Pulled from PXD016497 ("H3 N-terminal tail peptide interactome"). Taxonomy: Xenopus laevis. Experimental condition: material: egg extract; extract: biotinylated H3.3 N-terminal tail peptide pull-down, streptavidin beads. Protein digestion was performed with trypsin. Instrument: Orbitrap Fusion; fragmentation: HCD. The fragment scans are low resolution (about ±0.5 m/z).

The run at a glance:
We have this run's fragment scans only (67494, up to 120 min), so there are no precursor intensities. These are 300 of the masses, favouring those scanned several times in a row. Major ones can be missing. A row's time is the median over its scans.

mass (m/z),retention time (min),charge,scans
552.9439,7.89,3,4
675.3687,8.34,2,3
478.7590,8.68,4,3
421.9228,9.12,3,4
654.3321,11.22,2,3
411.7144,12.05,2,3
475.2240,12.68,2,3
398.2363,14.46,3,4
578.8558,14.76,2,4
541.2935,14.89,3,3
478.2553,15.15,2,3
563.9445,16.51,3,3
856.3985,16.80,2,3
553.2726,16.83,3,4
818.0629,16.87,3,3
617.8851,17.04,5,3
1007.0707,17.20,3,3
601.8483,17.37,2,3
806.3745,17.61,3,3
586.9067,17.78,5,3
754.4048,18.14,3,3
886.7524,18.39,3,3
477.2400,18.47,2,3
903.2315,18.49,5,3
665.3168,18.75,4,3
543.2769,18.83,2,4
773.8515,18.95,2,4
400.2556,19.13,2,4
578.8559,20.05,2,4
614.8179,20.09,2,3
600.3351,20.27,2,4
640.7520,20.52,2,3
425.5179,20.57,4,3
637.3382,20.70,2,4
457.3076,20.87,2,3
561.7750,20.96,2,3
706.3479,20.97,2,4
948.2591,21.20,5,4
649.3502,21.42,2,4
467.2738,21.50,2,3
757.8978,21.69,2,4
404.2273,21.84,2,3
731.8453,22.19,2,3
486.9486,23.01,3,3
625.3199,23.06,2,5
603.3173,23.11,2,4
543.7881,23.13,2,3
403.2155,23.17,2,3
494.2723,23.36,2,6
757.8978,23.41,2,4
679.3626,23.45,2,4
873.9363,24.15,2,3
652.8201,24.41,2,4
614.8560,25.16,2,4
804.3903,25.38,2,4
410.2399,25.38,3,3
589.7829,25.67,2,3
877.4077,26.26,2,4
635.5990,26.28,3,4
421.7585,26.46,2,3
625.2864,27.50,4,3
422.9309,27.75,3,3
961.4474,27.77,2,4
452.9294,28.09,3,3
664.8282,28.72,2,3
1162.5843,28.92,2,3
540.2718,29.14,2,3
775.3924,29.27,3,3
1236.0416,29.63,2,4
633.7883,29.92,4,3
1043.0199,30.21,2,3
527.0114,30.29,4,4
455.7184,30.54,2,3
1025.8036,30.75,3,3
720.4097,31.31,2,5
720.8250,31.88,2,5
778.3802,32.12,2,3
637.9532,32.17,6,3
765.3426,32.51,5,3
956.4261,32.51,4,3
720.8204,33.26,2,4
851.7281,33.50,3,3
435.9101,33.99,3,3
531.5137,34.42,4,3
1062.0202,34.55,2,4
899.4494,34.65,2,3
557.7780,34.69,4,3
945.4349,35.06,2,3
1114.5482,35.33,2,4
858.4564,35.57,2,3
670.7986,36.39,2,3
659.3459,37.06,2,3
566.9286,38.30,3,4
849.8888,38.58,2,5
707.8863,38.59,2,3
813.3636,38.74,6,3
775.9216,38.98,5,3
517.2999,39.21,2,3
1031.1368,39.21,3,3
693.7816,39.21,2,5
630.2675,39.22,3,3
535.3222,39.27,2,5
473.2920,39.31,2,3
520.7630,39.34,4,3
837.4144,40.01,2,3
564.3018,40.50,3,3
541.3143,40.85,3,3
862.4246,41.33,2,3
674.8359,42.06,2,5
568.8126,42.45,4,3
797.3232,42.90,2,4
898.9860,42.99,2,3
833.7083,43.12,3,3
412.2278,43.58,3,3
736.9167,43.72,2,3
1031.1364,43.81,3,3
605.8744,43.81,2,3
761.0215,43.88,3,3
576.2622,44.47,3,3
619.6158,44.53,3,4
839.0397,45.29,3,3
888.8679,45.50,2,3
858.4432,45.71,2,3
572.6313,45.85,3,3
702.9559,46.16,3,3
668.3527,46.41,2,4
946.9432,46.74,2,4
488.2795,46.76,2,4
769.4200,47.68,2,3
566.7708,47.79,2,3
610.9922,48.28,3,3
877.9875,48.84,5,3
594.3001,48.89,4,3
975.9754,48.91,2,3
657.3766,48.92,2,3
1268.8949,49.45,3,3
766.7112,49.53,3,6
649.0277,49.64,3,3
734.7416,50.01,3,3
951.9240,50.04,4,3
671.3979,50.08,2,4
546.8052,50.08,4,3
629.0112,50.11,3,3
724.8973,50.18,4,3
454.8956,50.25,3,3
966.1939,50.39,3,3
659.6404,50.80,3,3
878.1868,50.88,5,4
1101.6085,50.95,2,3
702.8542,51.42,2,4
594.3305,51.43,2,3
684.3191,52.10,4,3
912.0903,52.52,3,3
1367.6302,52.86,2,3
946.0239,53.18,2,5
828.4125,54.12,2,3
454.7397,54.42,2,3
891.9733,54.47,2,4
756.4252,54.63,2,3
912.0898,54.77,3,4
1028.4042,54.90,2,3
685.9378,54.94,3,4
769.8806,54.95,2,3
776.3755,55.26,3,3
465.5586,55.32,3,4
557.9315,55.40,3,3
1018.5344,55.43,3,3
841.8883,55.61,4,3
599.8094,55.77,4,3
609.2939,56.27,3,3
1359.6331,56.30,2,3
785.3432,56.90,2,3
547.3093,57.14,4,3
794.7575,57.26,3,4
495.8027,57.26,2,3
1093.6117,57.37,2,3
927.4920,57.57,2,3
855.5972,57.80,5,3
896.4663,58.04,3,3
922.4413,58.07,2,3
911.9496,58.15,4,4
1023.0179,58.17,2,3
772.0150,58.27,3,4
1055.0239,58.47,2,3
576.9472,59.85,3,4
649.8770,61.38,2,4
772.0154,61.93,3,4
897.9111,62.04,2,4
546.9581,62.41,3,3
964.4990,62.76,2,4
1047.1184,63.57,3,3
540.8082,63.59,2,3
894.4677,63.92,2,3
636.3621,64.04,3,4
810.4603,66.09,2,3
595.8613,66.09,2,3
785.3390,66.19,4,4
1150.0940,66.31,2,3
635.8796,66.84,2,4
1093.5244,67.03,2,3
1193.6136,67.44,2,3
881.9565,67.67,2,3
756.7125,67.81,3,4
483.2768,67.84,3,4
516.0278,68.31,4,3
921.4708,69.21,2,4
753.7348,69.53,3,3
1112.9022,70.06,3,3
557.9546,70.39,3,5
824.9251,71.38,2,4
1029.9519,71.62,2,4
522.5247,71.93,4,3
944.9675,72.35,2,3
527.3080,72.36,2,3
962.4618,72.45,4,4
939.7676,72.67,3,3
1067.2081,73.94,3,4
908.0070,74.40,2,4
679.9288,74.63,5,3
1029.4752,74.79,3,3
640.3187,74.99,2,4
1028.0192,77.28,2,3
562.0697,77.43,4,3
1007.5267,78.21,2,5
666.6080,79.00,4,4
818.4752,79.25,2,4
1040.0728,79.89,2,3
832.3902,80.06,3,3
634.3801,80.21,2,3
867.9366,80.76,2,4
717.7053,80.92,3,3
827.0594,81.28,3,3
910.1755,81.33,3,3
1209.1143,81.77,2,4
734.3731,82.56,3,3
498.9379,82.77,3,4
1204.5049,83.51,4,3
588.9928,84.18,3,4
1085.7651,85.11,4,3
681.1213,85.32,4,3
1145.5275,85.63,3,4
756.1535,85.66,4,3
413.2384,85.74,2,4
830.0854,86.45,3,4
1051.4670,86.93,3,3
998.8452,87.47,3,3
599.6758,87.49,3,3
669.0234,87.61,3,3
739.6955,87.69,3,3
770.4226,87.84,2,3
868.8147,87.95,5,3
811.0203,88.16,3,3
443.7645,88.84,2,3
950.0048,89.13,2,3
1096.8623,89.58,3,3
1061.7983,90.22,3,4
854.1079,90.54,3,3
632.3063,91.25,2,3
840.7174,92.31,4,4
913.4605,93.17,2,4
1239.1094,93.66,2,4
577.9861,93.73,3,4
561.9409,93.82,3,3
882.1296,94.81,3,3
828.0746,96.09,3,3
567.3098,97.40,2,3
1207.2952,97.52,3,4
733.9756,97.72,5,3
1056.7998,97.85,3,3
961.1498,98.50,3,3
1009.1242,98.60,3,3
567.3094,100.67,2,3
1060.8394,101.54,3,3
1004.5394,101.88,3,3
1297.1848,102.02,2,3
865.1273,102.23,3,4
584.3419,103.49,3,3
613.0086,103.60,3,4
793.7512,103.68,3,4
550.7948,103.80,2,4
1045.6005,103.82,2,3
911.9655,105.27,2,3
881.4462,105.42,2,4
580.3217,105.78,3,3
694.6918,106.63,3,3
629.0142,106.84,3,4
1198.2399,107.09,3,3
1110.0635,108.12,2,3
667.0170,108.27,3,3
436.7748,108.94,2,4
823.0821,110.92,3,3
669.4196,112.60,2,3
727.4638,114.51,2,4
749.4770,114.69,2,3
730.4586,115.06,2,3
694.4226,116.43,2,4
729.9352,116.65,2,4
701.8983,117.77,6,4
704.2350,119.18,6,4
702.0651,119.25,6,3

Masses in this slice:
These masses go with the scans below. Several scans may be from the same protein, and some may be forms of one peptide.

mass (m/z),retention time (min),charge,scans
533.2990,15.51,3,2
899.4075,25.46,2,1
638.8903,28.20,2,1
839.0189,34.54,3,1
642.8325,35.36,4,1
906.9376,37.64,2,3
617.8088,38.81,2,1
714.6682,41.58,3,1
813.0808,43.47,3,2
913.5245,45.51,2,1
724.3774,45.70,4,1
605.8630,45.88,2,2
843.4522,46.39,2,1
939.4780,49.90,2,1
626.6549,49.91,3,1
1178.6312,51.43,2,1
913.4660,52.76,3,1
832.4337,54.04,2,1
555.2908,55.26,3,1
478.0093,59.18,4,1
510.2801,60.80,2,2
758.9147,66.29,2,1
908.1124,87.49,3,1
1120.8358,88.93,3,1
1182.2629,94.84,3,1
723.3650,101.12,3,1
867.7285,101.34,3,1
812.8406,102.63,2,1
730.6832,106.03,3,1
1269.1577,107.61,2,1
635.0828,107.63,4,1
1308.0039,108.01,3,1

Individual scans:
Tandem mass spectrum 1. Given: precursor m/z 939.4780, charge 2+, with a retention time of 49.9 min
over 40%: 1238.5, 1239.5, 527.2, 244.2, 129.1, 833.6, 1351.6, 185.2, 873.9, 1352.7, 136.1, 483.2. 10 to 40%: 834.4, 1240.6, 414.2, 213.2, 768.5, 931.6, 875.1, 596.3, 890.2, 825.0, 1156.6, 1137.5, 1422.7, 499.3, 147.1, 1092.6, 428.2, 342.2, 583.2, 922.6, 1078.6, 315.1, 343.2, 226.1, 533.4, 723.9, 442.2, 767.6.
Match: IVENAITEECDKVSSIK
Probability: 99%
Runners-up: n/a
Source protein: dehydrogenase/reductase (SDR family) member 7 L homeolog isoform X1 (dhrs7.L, A0A1L8FA95)
Fragment assignments: y1-H2O 129.1, y1 147.1, a2 185.2, b2 213.2, b3 342.2, a4 428.2, a5 499.3, b5 527.2, y5 533.4, y15(2+) 833.6, y10 1137.5, y11 1238.5, y11 13C 1239.5, y12 1351.6, y12 13C 1352.7, y13 1422.7

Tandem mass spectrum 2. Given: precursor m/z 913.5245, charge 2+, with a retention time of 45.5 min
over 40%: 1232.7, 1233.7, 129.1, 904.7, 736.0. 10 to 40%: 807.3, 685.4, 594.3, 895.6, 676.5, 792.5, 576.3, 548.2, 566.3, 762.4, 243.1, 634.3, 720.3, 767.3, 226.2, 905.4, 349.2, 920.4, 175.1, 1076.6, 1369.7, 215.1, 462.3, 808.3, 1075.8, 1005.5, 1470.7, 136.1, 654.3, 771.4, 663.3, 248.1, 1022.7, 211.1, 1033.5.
Match: EIITHPLFIKGDITTK
Probability: 99%
Runners-up: n/a
Source protein: Propionyl-CoA carboxylase alpha chain, mitochondrial (pcca.L, A0A1L8HH71)
Fragment assignments: y1-H2O 129.1, a2 215.1, b2 243.1, y2 248.1, y3 349.2, y4 462.3, a5 566.3, b5-H2O 576.3, b5 594.3, y6 634.3, a6 663.3, y12-H2O(2+) 676.5, y12(2+) 685.4, y13(2+) 736.0, y7 762.4, y14(2+) 792.5, precursor-H2O(2+) 904.7, y9-NH3 1005.5, y9 1022.7, y11 1232.7, y11 13C 1233.7, y12 1369.7, y13 1470.7

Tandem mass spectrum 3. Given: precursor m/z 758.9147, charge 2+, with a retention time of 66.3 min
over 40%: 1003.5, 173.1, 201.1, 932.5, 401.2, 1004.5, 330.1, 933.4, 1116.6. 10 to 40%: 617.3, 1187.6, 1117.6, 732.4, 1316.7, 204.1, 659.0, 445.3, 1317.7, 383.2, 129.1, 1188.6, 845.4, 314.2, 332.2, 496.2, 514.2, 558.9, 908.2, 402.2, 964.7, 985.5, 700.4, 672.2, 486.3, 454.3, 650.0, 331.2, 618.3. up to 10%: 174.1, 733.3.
Match: SIEALASLDGDLKGK
Probability: 99%
Runners-up: n/a
Source protein: creatine kinase (ckb.S, A0A8J1LPR8)
Fragment assignments: y1-H2O 129.1, a2 173.1, b2 201.1, y2 204.1, y3-H2O 314.2, b3 330.1, y3 332.2, b4-H2O 383.2, b4 401.2, b4 13C 402.2, y4 445.3, a5 486.3, b5-H2O 496.2, b5 514.2, y11(2+) 558.9, y6 617.3, y6 13C 618.3, y13-H2O(2+) 650.0, y13(2+) 659.0, b7 672.2, y7 732.4, y7 13C 733.3, y8 845.4, y9 932.5, y9 13C 933.4, y10-H2O 985.5, y10 1003.5, y10 13C 1004.5, y11 1116.6, y11 13C 1117.6, y12 1187.6, y12 13C 1188.6, y13 1316.7, y13 13C 1317.7

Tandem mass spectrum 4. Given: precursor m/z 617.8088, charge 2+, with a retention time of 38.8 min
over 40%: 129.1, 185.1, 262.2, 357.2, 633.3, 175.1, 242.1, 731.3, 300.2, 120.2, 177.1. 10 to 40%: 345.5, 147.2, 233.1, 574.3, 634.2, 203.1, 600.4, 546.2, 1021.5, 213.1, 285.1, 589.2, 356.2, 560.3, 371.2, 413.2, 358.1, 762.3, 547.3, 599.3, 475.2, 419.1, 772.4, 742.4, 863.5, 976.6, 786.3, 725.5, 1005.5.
Match: none found

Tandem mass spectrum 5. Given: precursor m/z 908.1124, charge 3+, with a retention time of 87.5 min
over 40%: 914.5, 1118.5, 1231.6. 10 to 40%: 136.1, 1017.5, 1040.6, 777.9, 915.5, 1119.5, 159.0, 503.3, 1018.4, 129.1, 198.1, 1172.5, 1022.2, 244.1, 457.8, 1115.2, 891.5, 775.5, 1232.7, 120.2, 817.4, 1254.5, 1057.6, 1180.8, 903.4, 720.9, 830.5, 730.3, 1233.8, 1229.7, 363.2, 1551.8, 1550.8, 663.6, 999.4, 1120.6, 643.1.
Match: GSAFMWNQHLGYVLTCPSNLGTGLR
Probability: 99%
Runners-up: n/a
Source protein: creatine kinase (ckb.S, A0A8J1LPR8)
Fragment assignments: immonium F 120.2, immonium Y 136.1, immonium W 159.0, b3-H2O 198.1, b4 363.2, y9(2+) 457.8, y5 503.3, y7 730.3, y8 817.4, y9 914.5, y9 13C 915.5, y10-H2O 999.4, y10 1017.5, y10 13C 1018.4, y19(2+) 1022.2, y20(2+) 1115.2, y11 1118.5, y11 13C 1119.5, b10 1172.5, y21(2+) or b22-H2O(2+) 1180.8, y12 1231.6, y12 13C 1232.7, y22(2+) 1254.5, y15 1550.8, y15 13C 1551.8

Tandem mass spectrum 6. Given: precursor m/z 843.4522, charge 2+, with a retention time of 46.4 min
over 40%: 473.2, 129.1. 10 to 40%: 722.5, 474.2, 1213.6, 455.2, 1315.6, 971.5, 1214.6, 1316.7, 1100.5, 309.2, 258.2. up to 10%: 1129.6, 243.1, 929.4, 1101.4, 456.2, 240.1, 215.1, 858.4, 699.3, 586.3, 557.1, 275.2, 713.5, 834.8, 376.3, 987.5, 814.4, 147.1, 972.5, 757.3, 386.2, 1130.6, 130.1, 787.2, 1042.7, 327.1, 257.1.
Match: LEKGESIDDLIPTQK
Probability: 99%
Runners-up: n/a
Source protein: creatine kinase (ckb.S, A0A8J1LPR8)
Fragment assignments: y1-H2O 129.1, y1 147.1, a2 215.1, b2 243.1, y2-H2O 257.1, y2-NH3 258.2, y2 275.2, y3 376.3, y4-H2O 455.2, y4 473.2, y4 13C 474.2, b5 557.1, y5 586.3, y6 699.3, y13-H2O(2+) 713.5, y13(2+) 722.5, b7 757.3, y14(2+) 787.2, y7 814.4, y8 929.4, b9 987.5, b10 1100.5, b10 13C 1101.4, y10 1129.6, y10 13C 1130.6, b11 1213.6, b11 13C 1214.6, y12 1315.6, y12 13C 1316.7

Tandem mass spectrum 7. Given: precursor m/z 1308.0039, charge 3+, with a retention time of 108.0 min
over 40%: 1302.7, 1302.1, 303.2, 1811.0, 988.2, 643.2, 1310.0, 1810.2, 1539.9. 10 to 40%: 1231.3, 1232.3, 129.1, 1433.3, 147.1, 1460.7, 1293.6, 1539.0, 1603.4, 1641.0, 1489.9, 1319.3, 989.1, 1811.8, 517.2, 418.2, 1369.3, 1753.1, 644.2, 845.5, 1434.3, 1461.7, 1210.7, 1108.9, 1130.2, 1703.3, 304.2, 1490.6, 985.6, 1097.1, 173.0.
Match: RGTGGVDTAAVGGVFDVSN(+0.98)ADRLGFSEVELVQTVVDGVK
Probability: 30%
Runners-up: something unlisted, probability 70%
Source protein: creatine kinase (ckb.S, A0A8J1LPR8), if the peptide is right
Fragment assignments: a1 or y1-H2O 129.1, y1 147.1, y3 303.2, y4 418.2, y5 517.2, b7 643.2, b7 13C 644.2, y8 845.5, b11 985.6, y18(2+) 988.2, b23(2+) 1108.9, precursor-H2O(3+) 1302.1, b27-H2O(2+) 1310.0, b27(2+) 1319.3, b29(2+) 1433.3, b16 1460.7, b16 13C 1461.7, b30(2+) 1489.9, b31(2+) 1539.0, b32(2+) 1603.4, b34(2+) 1703.3, b35(2+) 1753.1, b36(2+) 1810.2

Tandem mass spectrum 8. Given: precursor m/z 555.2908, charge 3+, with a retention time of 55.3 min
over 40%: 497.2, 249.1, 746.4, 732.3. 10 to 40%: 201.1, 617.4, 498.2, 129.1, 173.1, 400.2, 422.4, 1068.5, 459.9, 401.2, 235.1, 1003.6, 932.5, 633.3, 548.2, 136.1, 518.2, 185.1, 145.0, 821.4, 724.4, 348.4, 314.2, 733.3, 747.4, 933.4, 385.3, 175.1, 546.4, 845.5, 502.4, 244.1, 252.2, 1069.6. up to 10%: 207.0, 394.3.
Relative to scan 3, this peptide measures about 147.04 Da heavier. Shared peaks include that scan's y6, y8 and y10. Moved by the same mass: scan 3's b4 to 548.2 (b5 here).
Match: M(+15.99)SIEALASLDGDLKGK
Probability: 99%
Runners-up: n/a
Source protein: creatine kinase (ckb.S, A0A8J1LPR8)
Fragment assignments: y1-H2O 129.1, a2 207.0, b2 235.1, y3-H2O 314.2, y10(2+) 502.4, b5 548.2, y6 617.4, a6 633.3, b7 or y7 732.3, y8 845.5, y9 or b9 932.5, y10 1003.6

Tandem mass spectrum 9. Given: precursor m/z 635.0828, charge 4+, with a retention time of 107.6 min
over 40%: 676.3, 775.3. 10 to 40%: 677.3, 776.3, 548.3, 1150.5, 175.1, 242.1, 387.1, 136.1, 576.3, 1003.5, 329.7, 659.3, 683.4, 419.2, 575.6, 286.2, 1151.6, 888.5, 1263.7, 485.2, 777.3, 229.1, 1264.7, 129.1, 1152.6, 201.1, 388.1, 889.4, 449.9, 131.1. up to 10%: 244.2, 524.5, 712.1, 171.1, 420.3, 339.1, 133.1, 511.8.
Match: LQVEHPITECITGLDLVQEMIR
Probability: 99%
Runners-up: n/a
Source protein: Propionyl-CoA carboxylase alpha chain, mitochondrial (pcca.L, A0A1L8HH71)
Fragment assignments: b3(2+) 171.1, y1 175.1, b2 242.1, y3 419.2, b9(2+) 524.5, y4 548.3, y5-NH3 659.3, y5 676.3, y5 13C 677.3, y6 775.3, y7 888.5, y7 13C 889.4, y8 1003.5, b10 1150.5, b10 13C 1151.6, b11 1263.7, b11 13C 1264.7

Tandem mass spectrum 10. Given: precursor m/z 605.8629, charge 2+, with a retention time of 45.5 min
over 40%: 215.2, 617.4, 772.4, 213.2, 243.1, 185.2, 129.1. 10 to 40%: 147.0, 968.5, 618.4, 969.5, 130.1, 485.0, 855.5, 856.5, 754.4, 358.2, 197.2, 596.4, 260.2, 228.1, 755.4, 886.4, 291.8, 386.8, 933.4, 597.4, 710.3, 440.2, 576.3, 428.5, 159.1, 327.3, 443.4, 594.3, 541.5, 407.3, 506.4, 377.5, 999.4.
Compared with scan 2, the neutral mass is about 615.32 Da lighter. Recurring here: that scan's b2 and b5. Shifted by that mass: that scan's y7 to 147.0 (y1 here), y9 to 407.3 (y3 here), y11 to 617.4 (y5 here), y12 to 754.4 (y6 here), y13 to 855.5 (y7 here).
Match: EIITHPLFIK
Probability: 99%
Runners-up: n/a
Source protein: Propionyl-CoA carboxylase alpha chain, mitochondrial (pcca.L, A0A1L8HH71)
Fragment assignments: y1-H2O 129.1, y1 147.0, a2 215.2, b2 243.1, y2 260.2, y3 407.3, y7(2+) 428.5, b4-NH3 440.2, y8(2+) 485.0, y9(2+) 541.5, b5-H2O 576.3, b5 594.3, y5 617.4, y5 13C 618.4, y6 754.4, y6 13C 755.4, y7 855.5, b8-H2O 933.4, y8 968.5

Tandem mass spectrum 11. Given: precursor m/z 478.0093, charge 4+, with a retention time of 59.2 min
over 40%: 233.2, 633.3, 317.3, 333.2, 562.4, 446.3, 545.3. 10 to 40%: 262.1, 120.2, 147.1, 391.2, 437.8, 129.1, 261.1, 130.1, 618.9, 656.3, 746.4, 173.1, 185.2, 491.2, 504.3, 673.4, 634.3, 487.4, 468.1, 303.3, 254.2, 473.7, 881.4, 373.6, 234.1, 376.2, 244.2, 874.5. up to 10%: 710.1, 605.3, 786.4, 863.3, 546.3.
Match: FIDDPRHIEIQVLADK
Probability: 99%
Runners-up: n/a
Source protein: Propionyl-CoA carboxylase alpha chain, mitochondrial (pcca.L, A0A1L8HH71)
Fragment assignments: immonium F 120.2, y1-H2O 129.1, y1 147.1, a2 233.2, y2-H2O or b2-NH3 244.2, b2 261.1, y2 262.1, y3 333.2, b3 376.2, y4 446.3, b4 491.2, y5 545.3, y5 13C 546.3, b9(2+) 562.4, b10(2+) 618.9, y6-NH3 656.3, y6 673.4, y12(2+) 710.1, y7 786.4, b7-H2O 863.3, b7 or y15(2+) 881.4

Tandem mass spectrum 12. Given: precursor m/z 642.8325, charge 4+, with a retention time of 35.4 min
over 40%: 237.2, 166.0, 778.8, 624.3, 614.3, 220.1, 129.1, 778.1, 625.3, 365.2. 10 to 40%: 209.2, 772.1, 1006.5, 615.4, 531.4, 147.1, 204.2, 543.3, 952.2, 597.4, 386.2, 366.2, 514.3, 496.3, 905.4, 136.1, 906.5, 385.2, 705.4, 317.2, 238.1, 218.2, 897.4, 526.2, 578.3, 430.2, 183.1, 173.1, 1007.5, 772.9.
Match: VHPDRVQDGEKETATAEFQILGK
Probability: 90%
Runners-up: n/a
Source protein: DnaJ homolog subfamily C member 9 (XELAEV_18034826mg, A0A974CEM3)
Fragment assignments: y1-H2O 129.1, y1 147.1, y2 204.2, a2 209.2, b2 237.2, y3 317.2, y4 430.2, y6 705.4, y21(3+) 778.1, y8 905.4, y9 1006.5, y9 13C 1007.5

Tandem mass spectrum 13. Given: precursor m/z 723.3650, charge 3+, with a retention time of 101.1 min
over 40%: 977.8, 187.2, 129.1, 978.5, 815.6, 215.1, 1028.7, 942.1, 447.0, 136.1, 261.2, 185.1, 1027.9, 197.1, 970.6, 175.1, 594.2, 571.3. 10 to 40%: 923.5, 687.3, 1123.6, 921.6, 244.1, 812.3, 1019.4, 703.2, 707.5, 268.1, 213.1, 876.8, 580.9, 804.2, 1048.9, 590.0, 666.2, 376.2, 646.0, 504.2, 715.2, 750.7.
Match: ITAMEEELKSISELFADNK
Probability: 99%
Runners-up: n/a
Source protein: Kinesin-like protein KIF11-B (kif11-b, P28025)
Fragment assignments: y1-H2O 129.1, a2 187.2, b2-H2O 197.1, b2 215.1, y2 261.2, y3 376.2, y5 594.2, y17-H2O(3+) 646.0, y6 707.5, b7 804.2, y14(2+) 812.3, y15(2+) 876.8, y8 923.5, y16(2+) 942.1, y17(2+) 977.8, y18(2+) 1027.9, y10 1123.6

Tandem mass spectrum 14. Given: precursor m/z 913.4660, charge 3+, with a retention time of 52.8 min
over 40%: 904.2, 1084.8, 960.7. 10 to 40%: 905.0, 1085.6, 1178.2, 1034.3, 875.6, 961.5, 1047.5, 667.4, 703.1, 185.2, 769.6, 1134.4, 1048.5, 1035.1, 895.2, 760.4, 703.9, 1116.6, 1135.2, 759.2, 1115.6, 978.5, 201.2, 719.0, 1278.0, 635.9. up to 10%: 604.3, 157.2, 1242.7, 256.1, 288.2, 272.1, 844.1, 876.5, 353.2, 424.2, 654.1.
Match: LAAESVTFIGPDTHAIHAMGDKIESK
Probability: 99%
Runners-up: n/a
Source protein: Propionyl-CoA carboxylase alpha chain, mitochondrial (pcca.L, A0A1L8HH71)
Fragment assignments: a2 157.2, b2 185.2, b3 256.1, y5 604.3, y13(2+) 719.0, y14-H2O(2+) 760.4, y14(2+) 769.6, y16(2+) 875.6, y17(2+) 904.2, y18(2+) 960.7, y9 978.5, y19(2+) 1034.3, y20(2+) 1084.8, y10 1115.6, y21(2+) 1134.4, y24(2+) 1278.0

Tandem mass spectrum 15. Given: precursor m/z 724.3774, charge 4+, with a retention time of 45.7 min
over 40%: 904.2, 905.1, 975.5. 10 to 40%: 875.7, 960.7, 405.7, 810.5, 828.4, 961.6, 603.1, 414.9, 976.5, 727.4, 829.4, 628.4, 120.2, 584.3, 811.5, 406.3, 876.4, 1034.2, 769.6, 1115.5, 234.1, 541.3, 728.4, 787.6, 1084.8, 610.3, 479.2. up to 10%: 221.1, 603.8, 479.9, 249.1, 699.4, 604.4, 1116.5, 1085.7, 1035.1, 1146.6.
Against scan 14, this peptide measures about 156.10 Da heavier. Recurring here: scan 14's y5, y10, y14(2+), y16(2+), y17(2+), y18(2+), y19(2+) and y20(2+).
Match: RLAAESVTFIGPDTHAIHAMGDKIESK
Probability: 90%
Runners-up: n/a
Source protein: Propionyl-CoA carboxylase alpha chain, mitochondrial (pcca.L, A0A1L8HH71)
Fragment assignments: immonium F 120.2, y2 234.1, b8-H2O(2+) 405.7, b8(2+) 414.9, b5 541.3, y16(3+) 584.3, y17(3+) 603.1, y5 604.4, b6-H2O 610.3, b6 628.4, a7 699.4, b7 727.4, b7 13C 728.4, y14(2+) 769.6, b8-H2O 810.5, b8 828.4, y16(2+) 875.7, y17(2+) 904.2, y18(2+) 960.7, b9 975.5, b9 13C 976.5, y19(2+) 1034.2, y20(2+) 1084.8, y10 1115.5, y10 13C 1116.5

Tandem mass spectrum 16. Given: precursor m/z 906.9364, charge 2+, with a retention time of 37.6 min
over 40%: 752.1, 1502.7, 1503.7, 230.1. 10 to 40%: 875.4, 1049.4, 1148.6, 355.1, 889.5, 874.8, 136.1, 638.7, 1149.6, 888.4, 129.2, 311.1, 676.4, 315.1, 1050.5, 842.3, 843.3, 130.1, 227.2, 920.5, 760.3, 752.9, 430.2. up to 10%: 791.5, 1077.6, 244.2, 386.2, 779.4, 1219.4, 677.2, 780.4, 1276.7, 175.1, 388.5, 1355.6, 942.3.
Match: YM(+15.99)PEKVEEDTSSILR
Probability: 99%
Runners-up: n/a
Source protein: Propionyl-CoA carboxylase alpha chain, mitochondrial (pcca.L, A0A1L8HH71)
Fragment assignments: y1 175.1, b2 311.1, y11(2+) 638.7, y6 676.4, y6 13C 677.2, y13(2+) 752.1, y7 791.5, b7-H2O 875.4, y8 920.5, y9 1049.4, y9 13C 1050.5, y10 1148.6, y10 13C 1149.6, y11 1276.7, y13 1502.7, y13 13C 1503.7

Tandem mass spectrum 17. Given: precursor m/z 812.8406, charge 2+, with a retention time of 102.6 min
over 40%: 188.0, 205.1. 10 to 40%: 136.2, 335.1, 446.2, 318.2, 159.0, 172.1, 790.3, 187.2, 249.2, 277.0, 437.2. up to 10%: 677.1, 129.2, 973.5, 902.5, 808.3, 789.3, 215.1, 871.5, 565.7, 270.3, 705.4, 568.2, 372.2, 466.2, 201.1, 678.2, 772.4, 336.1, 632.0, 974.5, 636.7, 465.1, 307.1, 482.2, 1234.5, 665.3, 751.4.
Match: GNYFMGGSDGGYTIW
Probability: 90%
Runners-up: n/a
Source protein: DAZ-associated protein 2 (XELAEV_18013485mg, A0A974DRT0)
Fragment assignments: immonium Y 136.2, immonium W 159.0, b2 172.1, y1-H2O 187.2, y1-NH3 188.0, y1 205.1, a3 307.1, y2 318.2, b3 335.1, b4-NH3 465.1, b4 482.2

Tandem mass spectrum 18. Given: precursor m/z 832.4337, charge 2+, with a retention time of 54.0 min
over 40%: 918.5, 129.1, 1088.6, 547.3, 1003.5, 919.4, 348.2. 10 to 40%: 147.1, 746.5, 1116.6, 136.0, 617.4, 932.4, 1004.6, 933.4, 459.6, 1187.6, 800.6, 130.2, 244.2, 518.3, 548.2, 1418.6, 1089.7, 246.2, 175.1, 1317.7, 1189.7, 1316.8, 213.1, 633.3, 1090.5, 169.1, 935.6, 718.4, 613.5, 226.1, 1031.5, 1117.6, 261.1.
Same neutral mass as scan 8, at another charge. The peaks in common include that scan's b5, y6 and y10.
Match: M(+15.99)SIEALASLDGDLKGK
Probability: 90%
Runners-up: n/a
Source protein: creatine kinase (ckb.S, A0A8J1LPR8)
Fragment assignments: y1-H2O 129.1, y1 147.1, b3 348.2, b5 548.2, y6 617.4, a6 633.3, y9 or b9 932.4, y10 1003.5, y10 13C 1004.6, y11 1116.6, y11 13C 1117.6, y12 1187.6, y13 1316.8, y13 13C 1317.7

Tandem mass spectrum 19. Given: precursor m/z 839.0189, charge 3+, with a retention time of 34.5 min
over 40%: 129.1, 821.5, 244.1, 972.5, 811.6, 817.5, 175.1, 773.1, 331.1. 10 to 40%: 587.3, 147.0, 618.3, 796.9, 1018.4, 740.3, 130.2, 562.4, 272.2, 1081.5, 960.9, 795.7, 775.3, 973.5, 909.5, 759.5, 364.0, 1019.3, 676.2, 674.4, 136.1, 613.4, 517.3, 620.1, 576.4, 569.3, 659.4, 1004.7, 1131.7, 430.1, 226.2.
Match: not identified

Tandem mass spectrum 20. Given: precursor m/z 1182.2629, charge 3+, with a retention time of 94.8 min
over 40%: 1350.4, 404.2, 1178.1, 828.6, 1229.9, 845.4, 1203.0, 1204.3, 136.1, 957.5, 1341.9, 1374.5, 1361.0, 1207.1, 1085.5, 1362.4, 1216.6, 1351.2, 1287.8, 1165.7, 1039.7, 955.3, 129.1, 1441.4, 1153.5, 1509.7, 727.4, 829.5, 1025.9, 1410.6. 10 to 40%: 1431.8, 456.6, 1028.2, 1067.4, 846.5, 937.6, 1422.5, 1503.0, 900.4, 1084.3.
Match: FGVGN(+0.98)SPSVPPPPTGCPPNAAQLAAMQGANVLVTQR
Probability: 35%
Runners-up: FGVGNSPSVPPPPTGCPPN(+0.98)AAQLAAMQGANVLVTQR, probability 30%; FGVGNSPSVPPPPTGCPPNAAQ(+0.98)LAAMQGANVLVTQR, probability 15%; FGVGNSPSVPPPPTGCPPNAAQLAAMQGANVLVTQR picked at isotope +1, probability 10%
Deamidation and a 13C precursor both add about 1 Da.
Source protein: DAZ-associated protein 2 (XELAEV_18013485mg, A0A974DRT0)
Fragment assignments for the leading candidate: y3 404.2, b18(2+) 845.4, y8 900.4, y9 957.5, y20(2+) 1025.9, y10 1085.5, y11 1216.6, y12 1287.8, y27(2+) 1350.4

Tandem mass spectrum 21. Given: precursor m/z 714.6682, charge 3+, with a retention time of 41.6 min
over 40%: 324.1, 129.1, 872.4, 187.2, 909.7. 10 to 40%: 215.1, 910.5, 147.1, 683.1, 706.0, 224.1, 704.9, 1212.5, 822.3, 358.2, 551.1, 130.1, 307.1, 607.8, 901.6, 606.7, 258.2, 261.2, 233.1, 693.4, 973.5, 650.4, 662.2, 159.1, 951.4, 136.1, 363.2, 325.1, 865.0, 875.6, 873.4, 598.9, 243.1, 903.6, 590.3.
Match: WHPDKNLDNAEEAAEQFK
Probability: 90%
Runners-up: n/a
Source protein: DnaJ homolog subfamily C member 21 (dnajc21.L, A0A8J0VHD2)
Fragment assignments: y1-H2O 129.1, y1 147.1, immonium W 159.1, b2-NH3 307.1, b2 324.1, y12(2+) 683.1, y6 693.4, y7 822.3, y16(2+) 909.7, y8 951.4

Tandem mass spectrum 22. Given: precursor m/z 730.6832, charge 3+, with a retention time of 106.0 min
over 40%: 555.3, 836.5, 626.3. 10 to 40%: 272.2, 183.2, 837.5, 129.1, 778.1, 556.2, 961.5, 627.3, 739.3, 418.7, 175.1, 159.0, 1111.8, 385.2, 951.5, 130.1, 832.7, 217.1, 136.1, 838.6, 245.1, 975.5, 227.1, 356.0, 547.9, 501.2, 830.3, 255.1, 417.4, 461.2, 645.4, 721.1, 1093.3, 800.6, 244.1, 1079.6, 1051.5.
Match: SSDEEFTWEQDPLAGIIPR
Probability: 99%
Runners-up: n/a
Source protein: Kinesin-like protein KIF11-B (kif11-b, P28025) (or a close relative)
Fragment assignments: immonium W 159.0, y1 or b2 175.1, y2-NH3 255.1, y2 272.2, y3 385.2, y8(2+) 418.7, y5 555.3, y6 626.3, y6 13C 627.3, y7 739.3, b7-H2O 778.1, y8 836.5, y8 13C 837.5, y9 951.5, y10 1079.6

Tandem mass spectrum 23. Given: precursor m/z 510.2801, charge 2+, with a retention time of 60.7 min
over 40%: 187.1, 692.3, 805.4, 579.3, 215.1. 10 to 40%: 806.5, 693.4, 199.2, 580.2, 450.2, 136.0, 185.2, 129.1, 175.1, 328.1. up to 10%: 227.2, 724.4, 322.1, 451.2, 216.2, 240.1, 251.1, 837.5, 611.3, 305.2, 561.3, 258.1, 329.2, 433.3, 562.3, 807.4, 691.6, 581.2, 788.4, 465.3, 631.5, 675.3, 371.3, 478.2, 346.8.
Match: DVLLEQFR
Probability: 99%
Runners-up: n/a
Source protein: Kinesin-like protein KIF11-B (kif11-b, P28025) (or a close relative)
Fragment assignments: y1 175.1, a2 187.1, b2 215.1, y2-NH3 305.2, y2 322.1, b3 328.1, y5(2+) 346.8, y3-NH3 433.3, y3 450.2, y4-H2O 561.3, y4 579.3, y4 13C 580.2, y5-NH3 675.3, y5 692.3, y5 13C 693.4, y6-NH3 788.4, y6 805.4, y6 13C 806.5

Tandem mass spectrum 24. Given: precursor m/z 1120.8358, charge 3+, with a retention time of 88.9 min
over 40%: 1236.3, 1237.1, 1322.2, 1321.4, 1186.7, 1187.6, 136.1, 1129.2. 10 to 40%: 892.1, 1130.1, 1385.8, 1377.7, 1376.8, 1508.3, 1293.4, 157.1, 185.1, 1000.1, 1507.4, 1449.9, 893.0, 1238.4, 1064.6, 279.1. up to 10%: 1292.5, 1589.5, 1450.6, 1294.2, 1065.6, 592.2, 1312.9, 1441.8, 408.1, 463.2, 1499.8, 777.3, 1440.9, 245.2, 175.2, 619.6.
Match: ALYDEQGIVDEETDTLSQDRNWEEYWR
Probability: 99%
Runners-up: n/a
Source protein: DnaJ homolog subfamily C member 9 (XELAEV_18034826mg, A0A974CEM3)
Fragment assignments: immonium Y 136.1, a2 or y1-H2O 157.1, y1 175.2, b2 185.1, b4 463.2, b5 592.2, y8(2+) 619.6, b7 777.3, y13(2+) 892.1, y15(2+) 1000.1, y16(2+) 1064.6, y17(2+) 1129.2, y18(2+) 1186.7, y19(2+) 1236.3, y20(2+) 1292.5, y21(2+) 1321.4, y23-H2O(2+) 1440.9, y23(2+) 1449.9, y24(2+) 1507.4

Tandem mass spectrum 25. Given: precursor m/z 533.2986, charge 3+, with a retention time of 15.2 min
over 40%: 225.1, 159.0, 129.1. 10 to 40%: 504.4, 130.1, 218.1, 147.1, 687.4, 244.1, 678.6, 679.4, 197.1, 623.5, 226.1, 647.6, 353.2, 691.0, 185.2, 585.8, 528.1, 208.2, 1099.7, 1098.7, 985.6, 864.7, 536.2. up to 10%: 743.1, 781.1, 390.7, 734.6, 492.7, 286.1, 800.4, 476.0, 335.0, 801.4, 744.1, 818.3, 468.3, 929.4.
Match: SHQFLSNTRVPIAK
Probability: 99%
Runners-up: n/a
Source protein: Propionyl-CoA carboxylase alpha chain, mitochondrial (pcca.L, A0A1L8HH71)
Fragment assignments: y1-H2O 129.1, y1 147.1, a2 197.1, y2 218.1, b2 225.1, b3 353.2, y13(3+) 504.4, b9(2+) 536.2, b10(2+) 585.8, y11(2+) 623.5, y12-H2O(2+) 678.6, y12(2+) 687.4, b12(2+) 691.0, y9 985.6, y10 1098.7

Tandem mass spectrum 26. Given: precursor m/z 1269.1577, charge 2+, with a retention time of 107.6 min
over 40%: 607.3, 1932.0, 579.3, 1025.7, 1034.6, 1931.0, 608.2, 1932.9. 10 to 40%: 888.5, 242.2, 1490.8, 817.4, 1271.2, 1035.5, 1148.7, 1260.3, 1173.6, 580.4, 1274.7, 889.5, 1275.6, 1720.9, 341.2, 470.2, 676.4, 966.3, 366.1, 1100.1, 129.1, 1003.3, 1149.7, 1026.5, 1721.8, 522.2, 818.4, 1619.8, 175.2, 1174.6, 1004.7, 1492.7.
The same neutral mass as scan 9, at another charge and at about the same time. Recurring here: that scan's b2, y1, y5, y7 and y8.
Match: LQVEHPITECITGLDLVQEMIR
Probability: 99%
Runners-up: n/a
Source protein: Propionyl-CoA carboxylase alpha chain, mitochondrial (pcca.L, A0A1L8HH71)
Fragment assignments: y1 175.2, b2 242.2, b3 341.2, b4 470.2, a5 579.3, b5 607.3, b5 13C 608.2, y5 676.4, b7 817.4, b7 13C 818.4, y7 888.5, y7 13C 889.5, y17(2+) 966.3, y8 1003.3, y18-H2O(2+) 1025.7, y18(2+) 1034.6, y20(2+) 1148.7, y10 1173.6, y10 13C 1174.6, precursor-H2O(2+) 1260.3, y11 1274.7, y11 13C 1275.6, y13 1490.8, y14 1619.8, y15 1720.9, y15 13C 1721.8, y17 1931.0

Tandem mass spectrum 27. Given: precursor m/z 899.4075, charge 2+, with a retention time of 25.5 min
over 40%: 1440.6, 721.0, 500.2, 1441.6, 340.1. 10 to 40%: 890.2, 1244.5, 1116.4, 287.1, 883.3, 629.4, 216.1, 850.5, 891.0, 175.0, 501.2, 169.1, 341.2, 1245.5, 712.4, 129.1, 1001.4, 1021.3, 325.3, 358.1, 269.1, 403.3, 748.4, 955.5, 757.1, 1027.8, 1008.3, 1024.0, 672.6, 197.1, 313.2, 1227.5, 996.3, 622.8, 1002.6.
Match: QSAAPVQDEQDEPPMR
Probability: 99%
Runners-up: n/a
Source protein: DnaJ homolog subfamily C member 21 (dnajc21.L, A0A8J0VHD2)
Fragment assignments: y1 175.0, b2 216.1, b3-H2O 269.1, b3 287.1, b4-H2O 340.1, b4 358.1, y3 403.3, y4 500.2, y4 13C 501.2, y10(2+) 622.8, y5 629.4, y11(2+) 672.6, y12(2+) 721.0, precursor-H2O(2+) 890.2, y8 1001.4, y8 13C 1002.6, y9 1116.4, y10-NH3 1227.5, y10 1244.5, y10 13C 1245.5, y12 1440.6, y12 13C 1441.6

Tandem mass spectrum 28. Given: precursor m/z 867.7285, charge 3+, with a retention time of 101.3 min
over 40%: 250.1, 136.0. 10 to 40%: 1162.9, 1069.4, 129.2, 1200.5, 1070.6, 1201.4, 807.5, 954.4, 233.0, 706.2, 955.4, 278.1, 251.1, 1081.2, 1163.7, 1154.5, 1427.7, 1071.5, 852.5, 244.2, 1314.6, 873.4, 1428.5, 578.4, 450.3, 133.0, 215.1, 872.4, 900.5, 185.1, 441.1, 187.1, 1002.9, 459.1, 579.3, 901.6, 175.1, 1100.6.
Match: NYYDDLDFKNIMDFTQQQFR
Probability: 99%
Runners-up: n/a
Source protein: Tetraspanin (tspan15.L, Q6GN81)
Fragment assignments: immonium Y 136.0, y1 175.1, a2 250.1, b2 278.1, b3 441.1, y3 450.3, y4 578.4, y5 706.2, y6 807.5, y14-H2O(2+) 900.5, y7 954.4, y7 13C 955.4, y8 1069.4, y17(2+) 1081.2, y18(2+) 1162.9, y9 1200.5, y11 1427.7, y11 13C 1428.5

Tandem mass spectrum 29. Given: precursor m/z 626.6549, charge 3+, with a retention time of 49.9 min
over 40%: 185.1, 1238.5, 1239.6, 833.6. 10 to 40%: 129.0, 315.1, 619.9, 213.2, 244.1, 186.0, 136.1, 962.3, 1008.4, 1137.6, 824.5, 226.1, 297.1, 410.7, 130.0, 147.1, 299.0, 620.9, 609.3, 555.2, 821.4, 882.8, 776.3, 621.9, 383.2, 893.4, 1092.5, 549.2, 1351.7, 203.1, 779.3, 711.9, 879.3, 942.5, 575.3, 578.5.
Same neutral mass as scan 1, in a different charge state and at about the same time. Recurring here: that scan's b2, y1, y10, y11, y12 and y15(2+).
Match: IVENAITEECDKVSSIK
Probability: 99%
Runners-up: n/a
Source protein: dehydrogenase/reductase (SDR family) member 7 L homeolog isoform X1 (dhrs7.L, A0A1L8FA95)
Fragment assignments: y1-H2O 129.0, y1 147.1, a2 185.1, b2 213.2, b11(2+) 609.3, y11(2+) 619.9, y13(2+) 711.9, y7 776.3, y15-H2O(2+) 824.5, y15(2+) 833.6, y8 879.3, y16(2+) 882.8, y9 1008.4, y10 1137.6, y11 1238.5, y11 13C 1239.6, y12 1351.7

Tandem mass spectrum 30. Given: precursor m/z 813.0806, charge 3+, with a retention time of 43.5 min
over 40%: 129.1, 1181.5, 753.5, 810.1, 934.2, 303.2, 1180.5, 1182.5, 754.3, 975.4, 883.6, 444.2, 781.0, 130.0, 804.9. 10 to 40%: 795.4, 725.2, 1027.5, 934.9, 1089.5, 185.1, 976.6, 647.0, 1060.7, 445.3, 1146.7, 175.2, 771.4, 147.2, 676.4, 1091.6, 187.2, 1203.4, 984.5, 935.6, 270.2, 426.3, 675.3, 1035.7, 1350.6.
Match: no peptide assigned

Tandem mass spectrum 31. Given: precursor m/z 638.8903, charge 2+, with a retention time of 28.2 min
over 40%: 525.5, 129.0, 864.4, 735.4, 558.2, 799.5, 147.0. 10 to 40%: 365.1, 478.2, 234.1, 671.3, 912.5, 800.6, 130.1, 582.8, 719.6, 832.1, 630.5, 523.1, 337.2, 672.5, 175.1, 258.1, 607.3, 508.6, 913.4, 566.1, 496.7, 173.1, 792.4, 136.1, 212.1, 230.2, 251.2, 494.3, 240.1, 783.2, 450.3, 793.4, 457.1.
Match: AGVHIKLPNLSK
Probability: 99%
Runners-up: n/a
Source protein: creatine kinase (ckb.S, A0A8J1LPR8)
Fragment assignments: b2 129.0, y1 147.0, y2 234.1, a4 337.2, b4 365.1, a5 450.3, b5 478.2, y9(2+) 525.5, y5 558.2, y10-H2O(2+) or b11(2+) 566.1, y6 671.3, y7 799.5, y7 13C 800.6, y8 912.5, y8 13C 913.4

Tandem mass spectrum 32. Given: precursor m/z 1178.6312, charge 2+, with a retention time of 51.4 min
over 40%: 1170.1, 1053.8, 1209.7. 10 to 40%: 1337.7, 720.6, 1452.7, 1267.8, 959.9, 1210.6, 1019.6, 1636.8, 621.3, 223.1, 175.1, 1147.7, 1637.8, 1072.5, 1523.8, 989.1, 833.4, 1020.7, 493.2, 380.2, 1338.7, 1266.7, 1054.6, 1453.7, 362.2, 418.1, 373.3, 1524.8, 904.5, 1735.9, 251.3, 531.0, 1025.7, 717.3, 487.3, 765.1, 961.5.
Match: HIEIQVLADKHGNALWLNER
Probability: 99%
Runners-up: n/a
Source protein: Propionyl-CoA carboxylase alpha chain, mitochondrial (pcca.L, A0A1L8HH71)
Fragment assignments: y1 175.1, a2 223.1, b2 251.3, b3-H2O 362.2, b3 380.2, y3 418.1, b4 493.2, b5 621.3, y5 717.3, b6 720.6, b7 833.4, b8 904.5, y17(2+) 989.1, b9 1019.6, b9 13C 1020.7, y18(2+) 1053.8, y9 1072.5, b10 1147.7, precursor-H2O(2+) 1170.1, y10 1209.7, y10 13C 1210.6, b11-H2O 1266.7, y11 1337.7, y11 13C 1338.7, y12 1452.7, y12 13C 1453.7, y13 1523.8, y13 13C 1524.8, y14 1636.8, y14 13C 1637.8, y15 1735.9

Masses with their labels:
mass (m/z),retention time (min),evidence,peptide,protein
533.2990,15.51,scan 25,SHQFLSNTRVPIAK,pcca.L
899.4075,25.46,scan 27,QSAAPVQDEQDEPPMR,dnajc21.L
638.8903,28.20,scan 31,AGVHIKLPNLSK,ckb.S
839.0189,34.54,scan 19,unknown,-
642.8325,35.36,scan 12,VHPDRVQDGEKETATAEFQILGK,DnaJ homolog subfamily C member 9 (A0A974CEM3)
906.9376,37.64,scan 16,YM(+15.99)PEKVEEDTSSILR,pcca.L
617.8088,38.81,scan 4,unknown,-
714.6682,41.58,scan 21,WHPDKNLDNAEEAAEQFK,dnajc21.L
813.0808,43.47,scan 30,unknown,-
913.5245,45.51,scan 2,EIITHPLFIKGDITTK,pcca.L
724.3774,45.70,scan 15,RLAAESVTFIGPDTHAIHAMGDKIESK,pcca.L
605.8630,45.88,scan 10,EIITHPLFIK,pcca.L
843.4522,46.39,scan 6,LEKGESIDDLIPTQK,ckb.S
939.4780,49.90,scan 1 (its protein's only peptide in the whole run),IVENAITEECDKVSSIK,dhrs7.L (rests on one peptide)
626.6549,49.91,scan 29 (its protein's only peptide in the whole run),IVENAITEECDKVSSIK,dhrs7.L (rests on one peptide)
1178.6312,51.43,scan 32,HIEIQVLADKHGNALWLNER,pcca.L
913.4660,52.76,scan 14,LAAESVTFIGPDTHAIHAMGDKIESK,pcca.L
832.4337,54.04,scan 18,M(+15.99)SIEALASLDGDLKGK,ckb.S
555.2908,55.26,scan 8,M(+15.99)SIEALASLDGDLKGK,ckb.S
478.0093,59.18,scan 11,FIDDPRHIEIQVLADK,pcca.L
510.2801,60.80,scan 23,DVLLEQFR,kif11-b (or a close relative)
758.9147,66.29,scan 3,SIEALASLDGDLKGK,ckb.S
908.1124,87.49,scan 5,GSAFMWNQHLGYVLTCPSNLGTGLR,ckb.S
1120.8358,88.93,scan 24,ALYDEQGIVDEETDTLSQDRNWEEYWR,DnaJ homolog subfamily C member 9 (A0A974CEM3)
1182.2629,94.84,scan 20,FGVGN(+0.98)SPSVPPPPTGCPPNAAQLAAMQGANVLVTQR (uncertain),DAZ-associated protein 2 (A0A974DRT0)
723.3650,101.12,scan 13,ITAMEEELKSISELFADNK,kif11-b
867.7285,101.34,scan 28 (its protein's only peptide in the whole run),NYYDDLDFKNIMDFTQQQFR,tspan15.L (rests on one peptide)
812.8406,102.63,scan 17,GNYFMGGSDGGYTIW,DAZ-associated protein 2 (A0A974DRT0)
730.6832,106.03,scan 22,SSDEEFTWEQDPLAGIIPR,kif11-b (or a close relative)
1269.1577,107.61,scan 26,LQVEHPITECITGLDLVQEMIR,pcca.L
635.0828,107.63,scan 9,LQVEHPITECITGLDLVQEMIR,pcca.L
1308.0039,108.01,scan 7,RGTGGVDTAAVGGVFDVSN(+0.98)ADRLGFSEVELVQTVVDGVK (only a guess),"ckb.S, if the peptide is right"

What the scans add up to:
- Scans 2, 9, 10, 11, 14, 15, 16, 25, 26 and 32: 9 peptides of Propionyl-CoA carboxylase alpha chain, mitochondrial (pcca.L, A0A1L8HH71). These scans cover residues 151-177, 259-284, 350-371, 483-498, 536-549 and 645-659 of its 724 residues.
- Scans 3, 5, 6, 8, 18 and 31: 5 peptides of creatine kinase (ckb.S, A0A8J1LPR8). These scans cover residues 157-172, 268-304 and 367-381 of its 381 residues. Scan 7 may belong here too.
- Scans 12 and 24: 2 peptides of DnaJ homolog subfamily C member 9 (XELAEV_18034826mg, A0A974CEM3). These scans cover residues 84-106 and 118-144 of its 303 residues.
- Scans 13, 22 and 23: 3 peptides of Kinesin-like protein KIF11-B (kif11-b, P28025). These scans cover residues 120-138, 426-444 and 956-963 of its 1067 residues. 2 of the peptides could also come from a close relative.
- Scans 17 and 20: 2 peptides of DAZ-associated protein 2 (XELAEV_18013485mg, A0A974DRT0). These scans cover residues 171-206 and 208-222 of its 222 residues.
- Scans 21 and 27: 2 peptides of DnaJ homolog subfamily C member 21 (dnajc21.L, A0A8J0VHD2). These scans cover residues 30-47 and 538-553 of its 602 residues.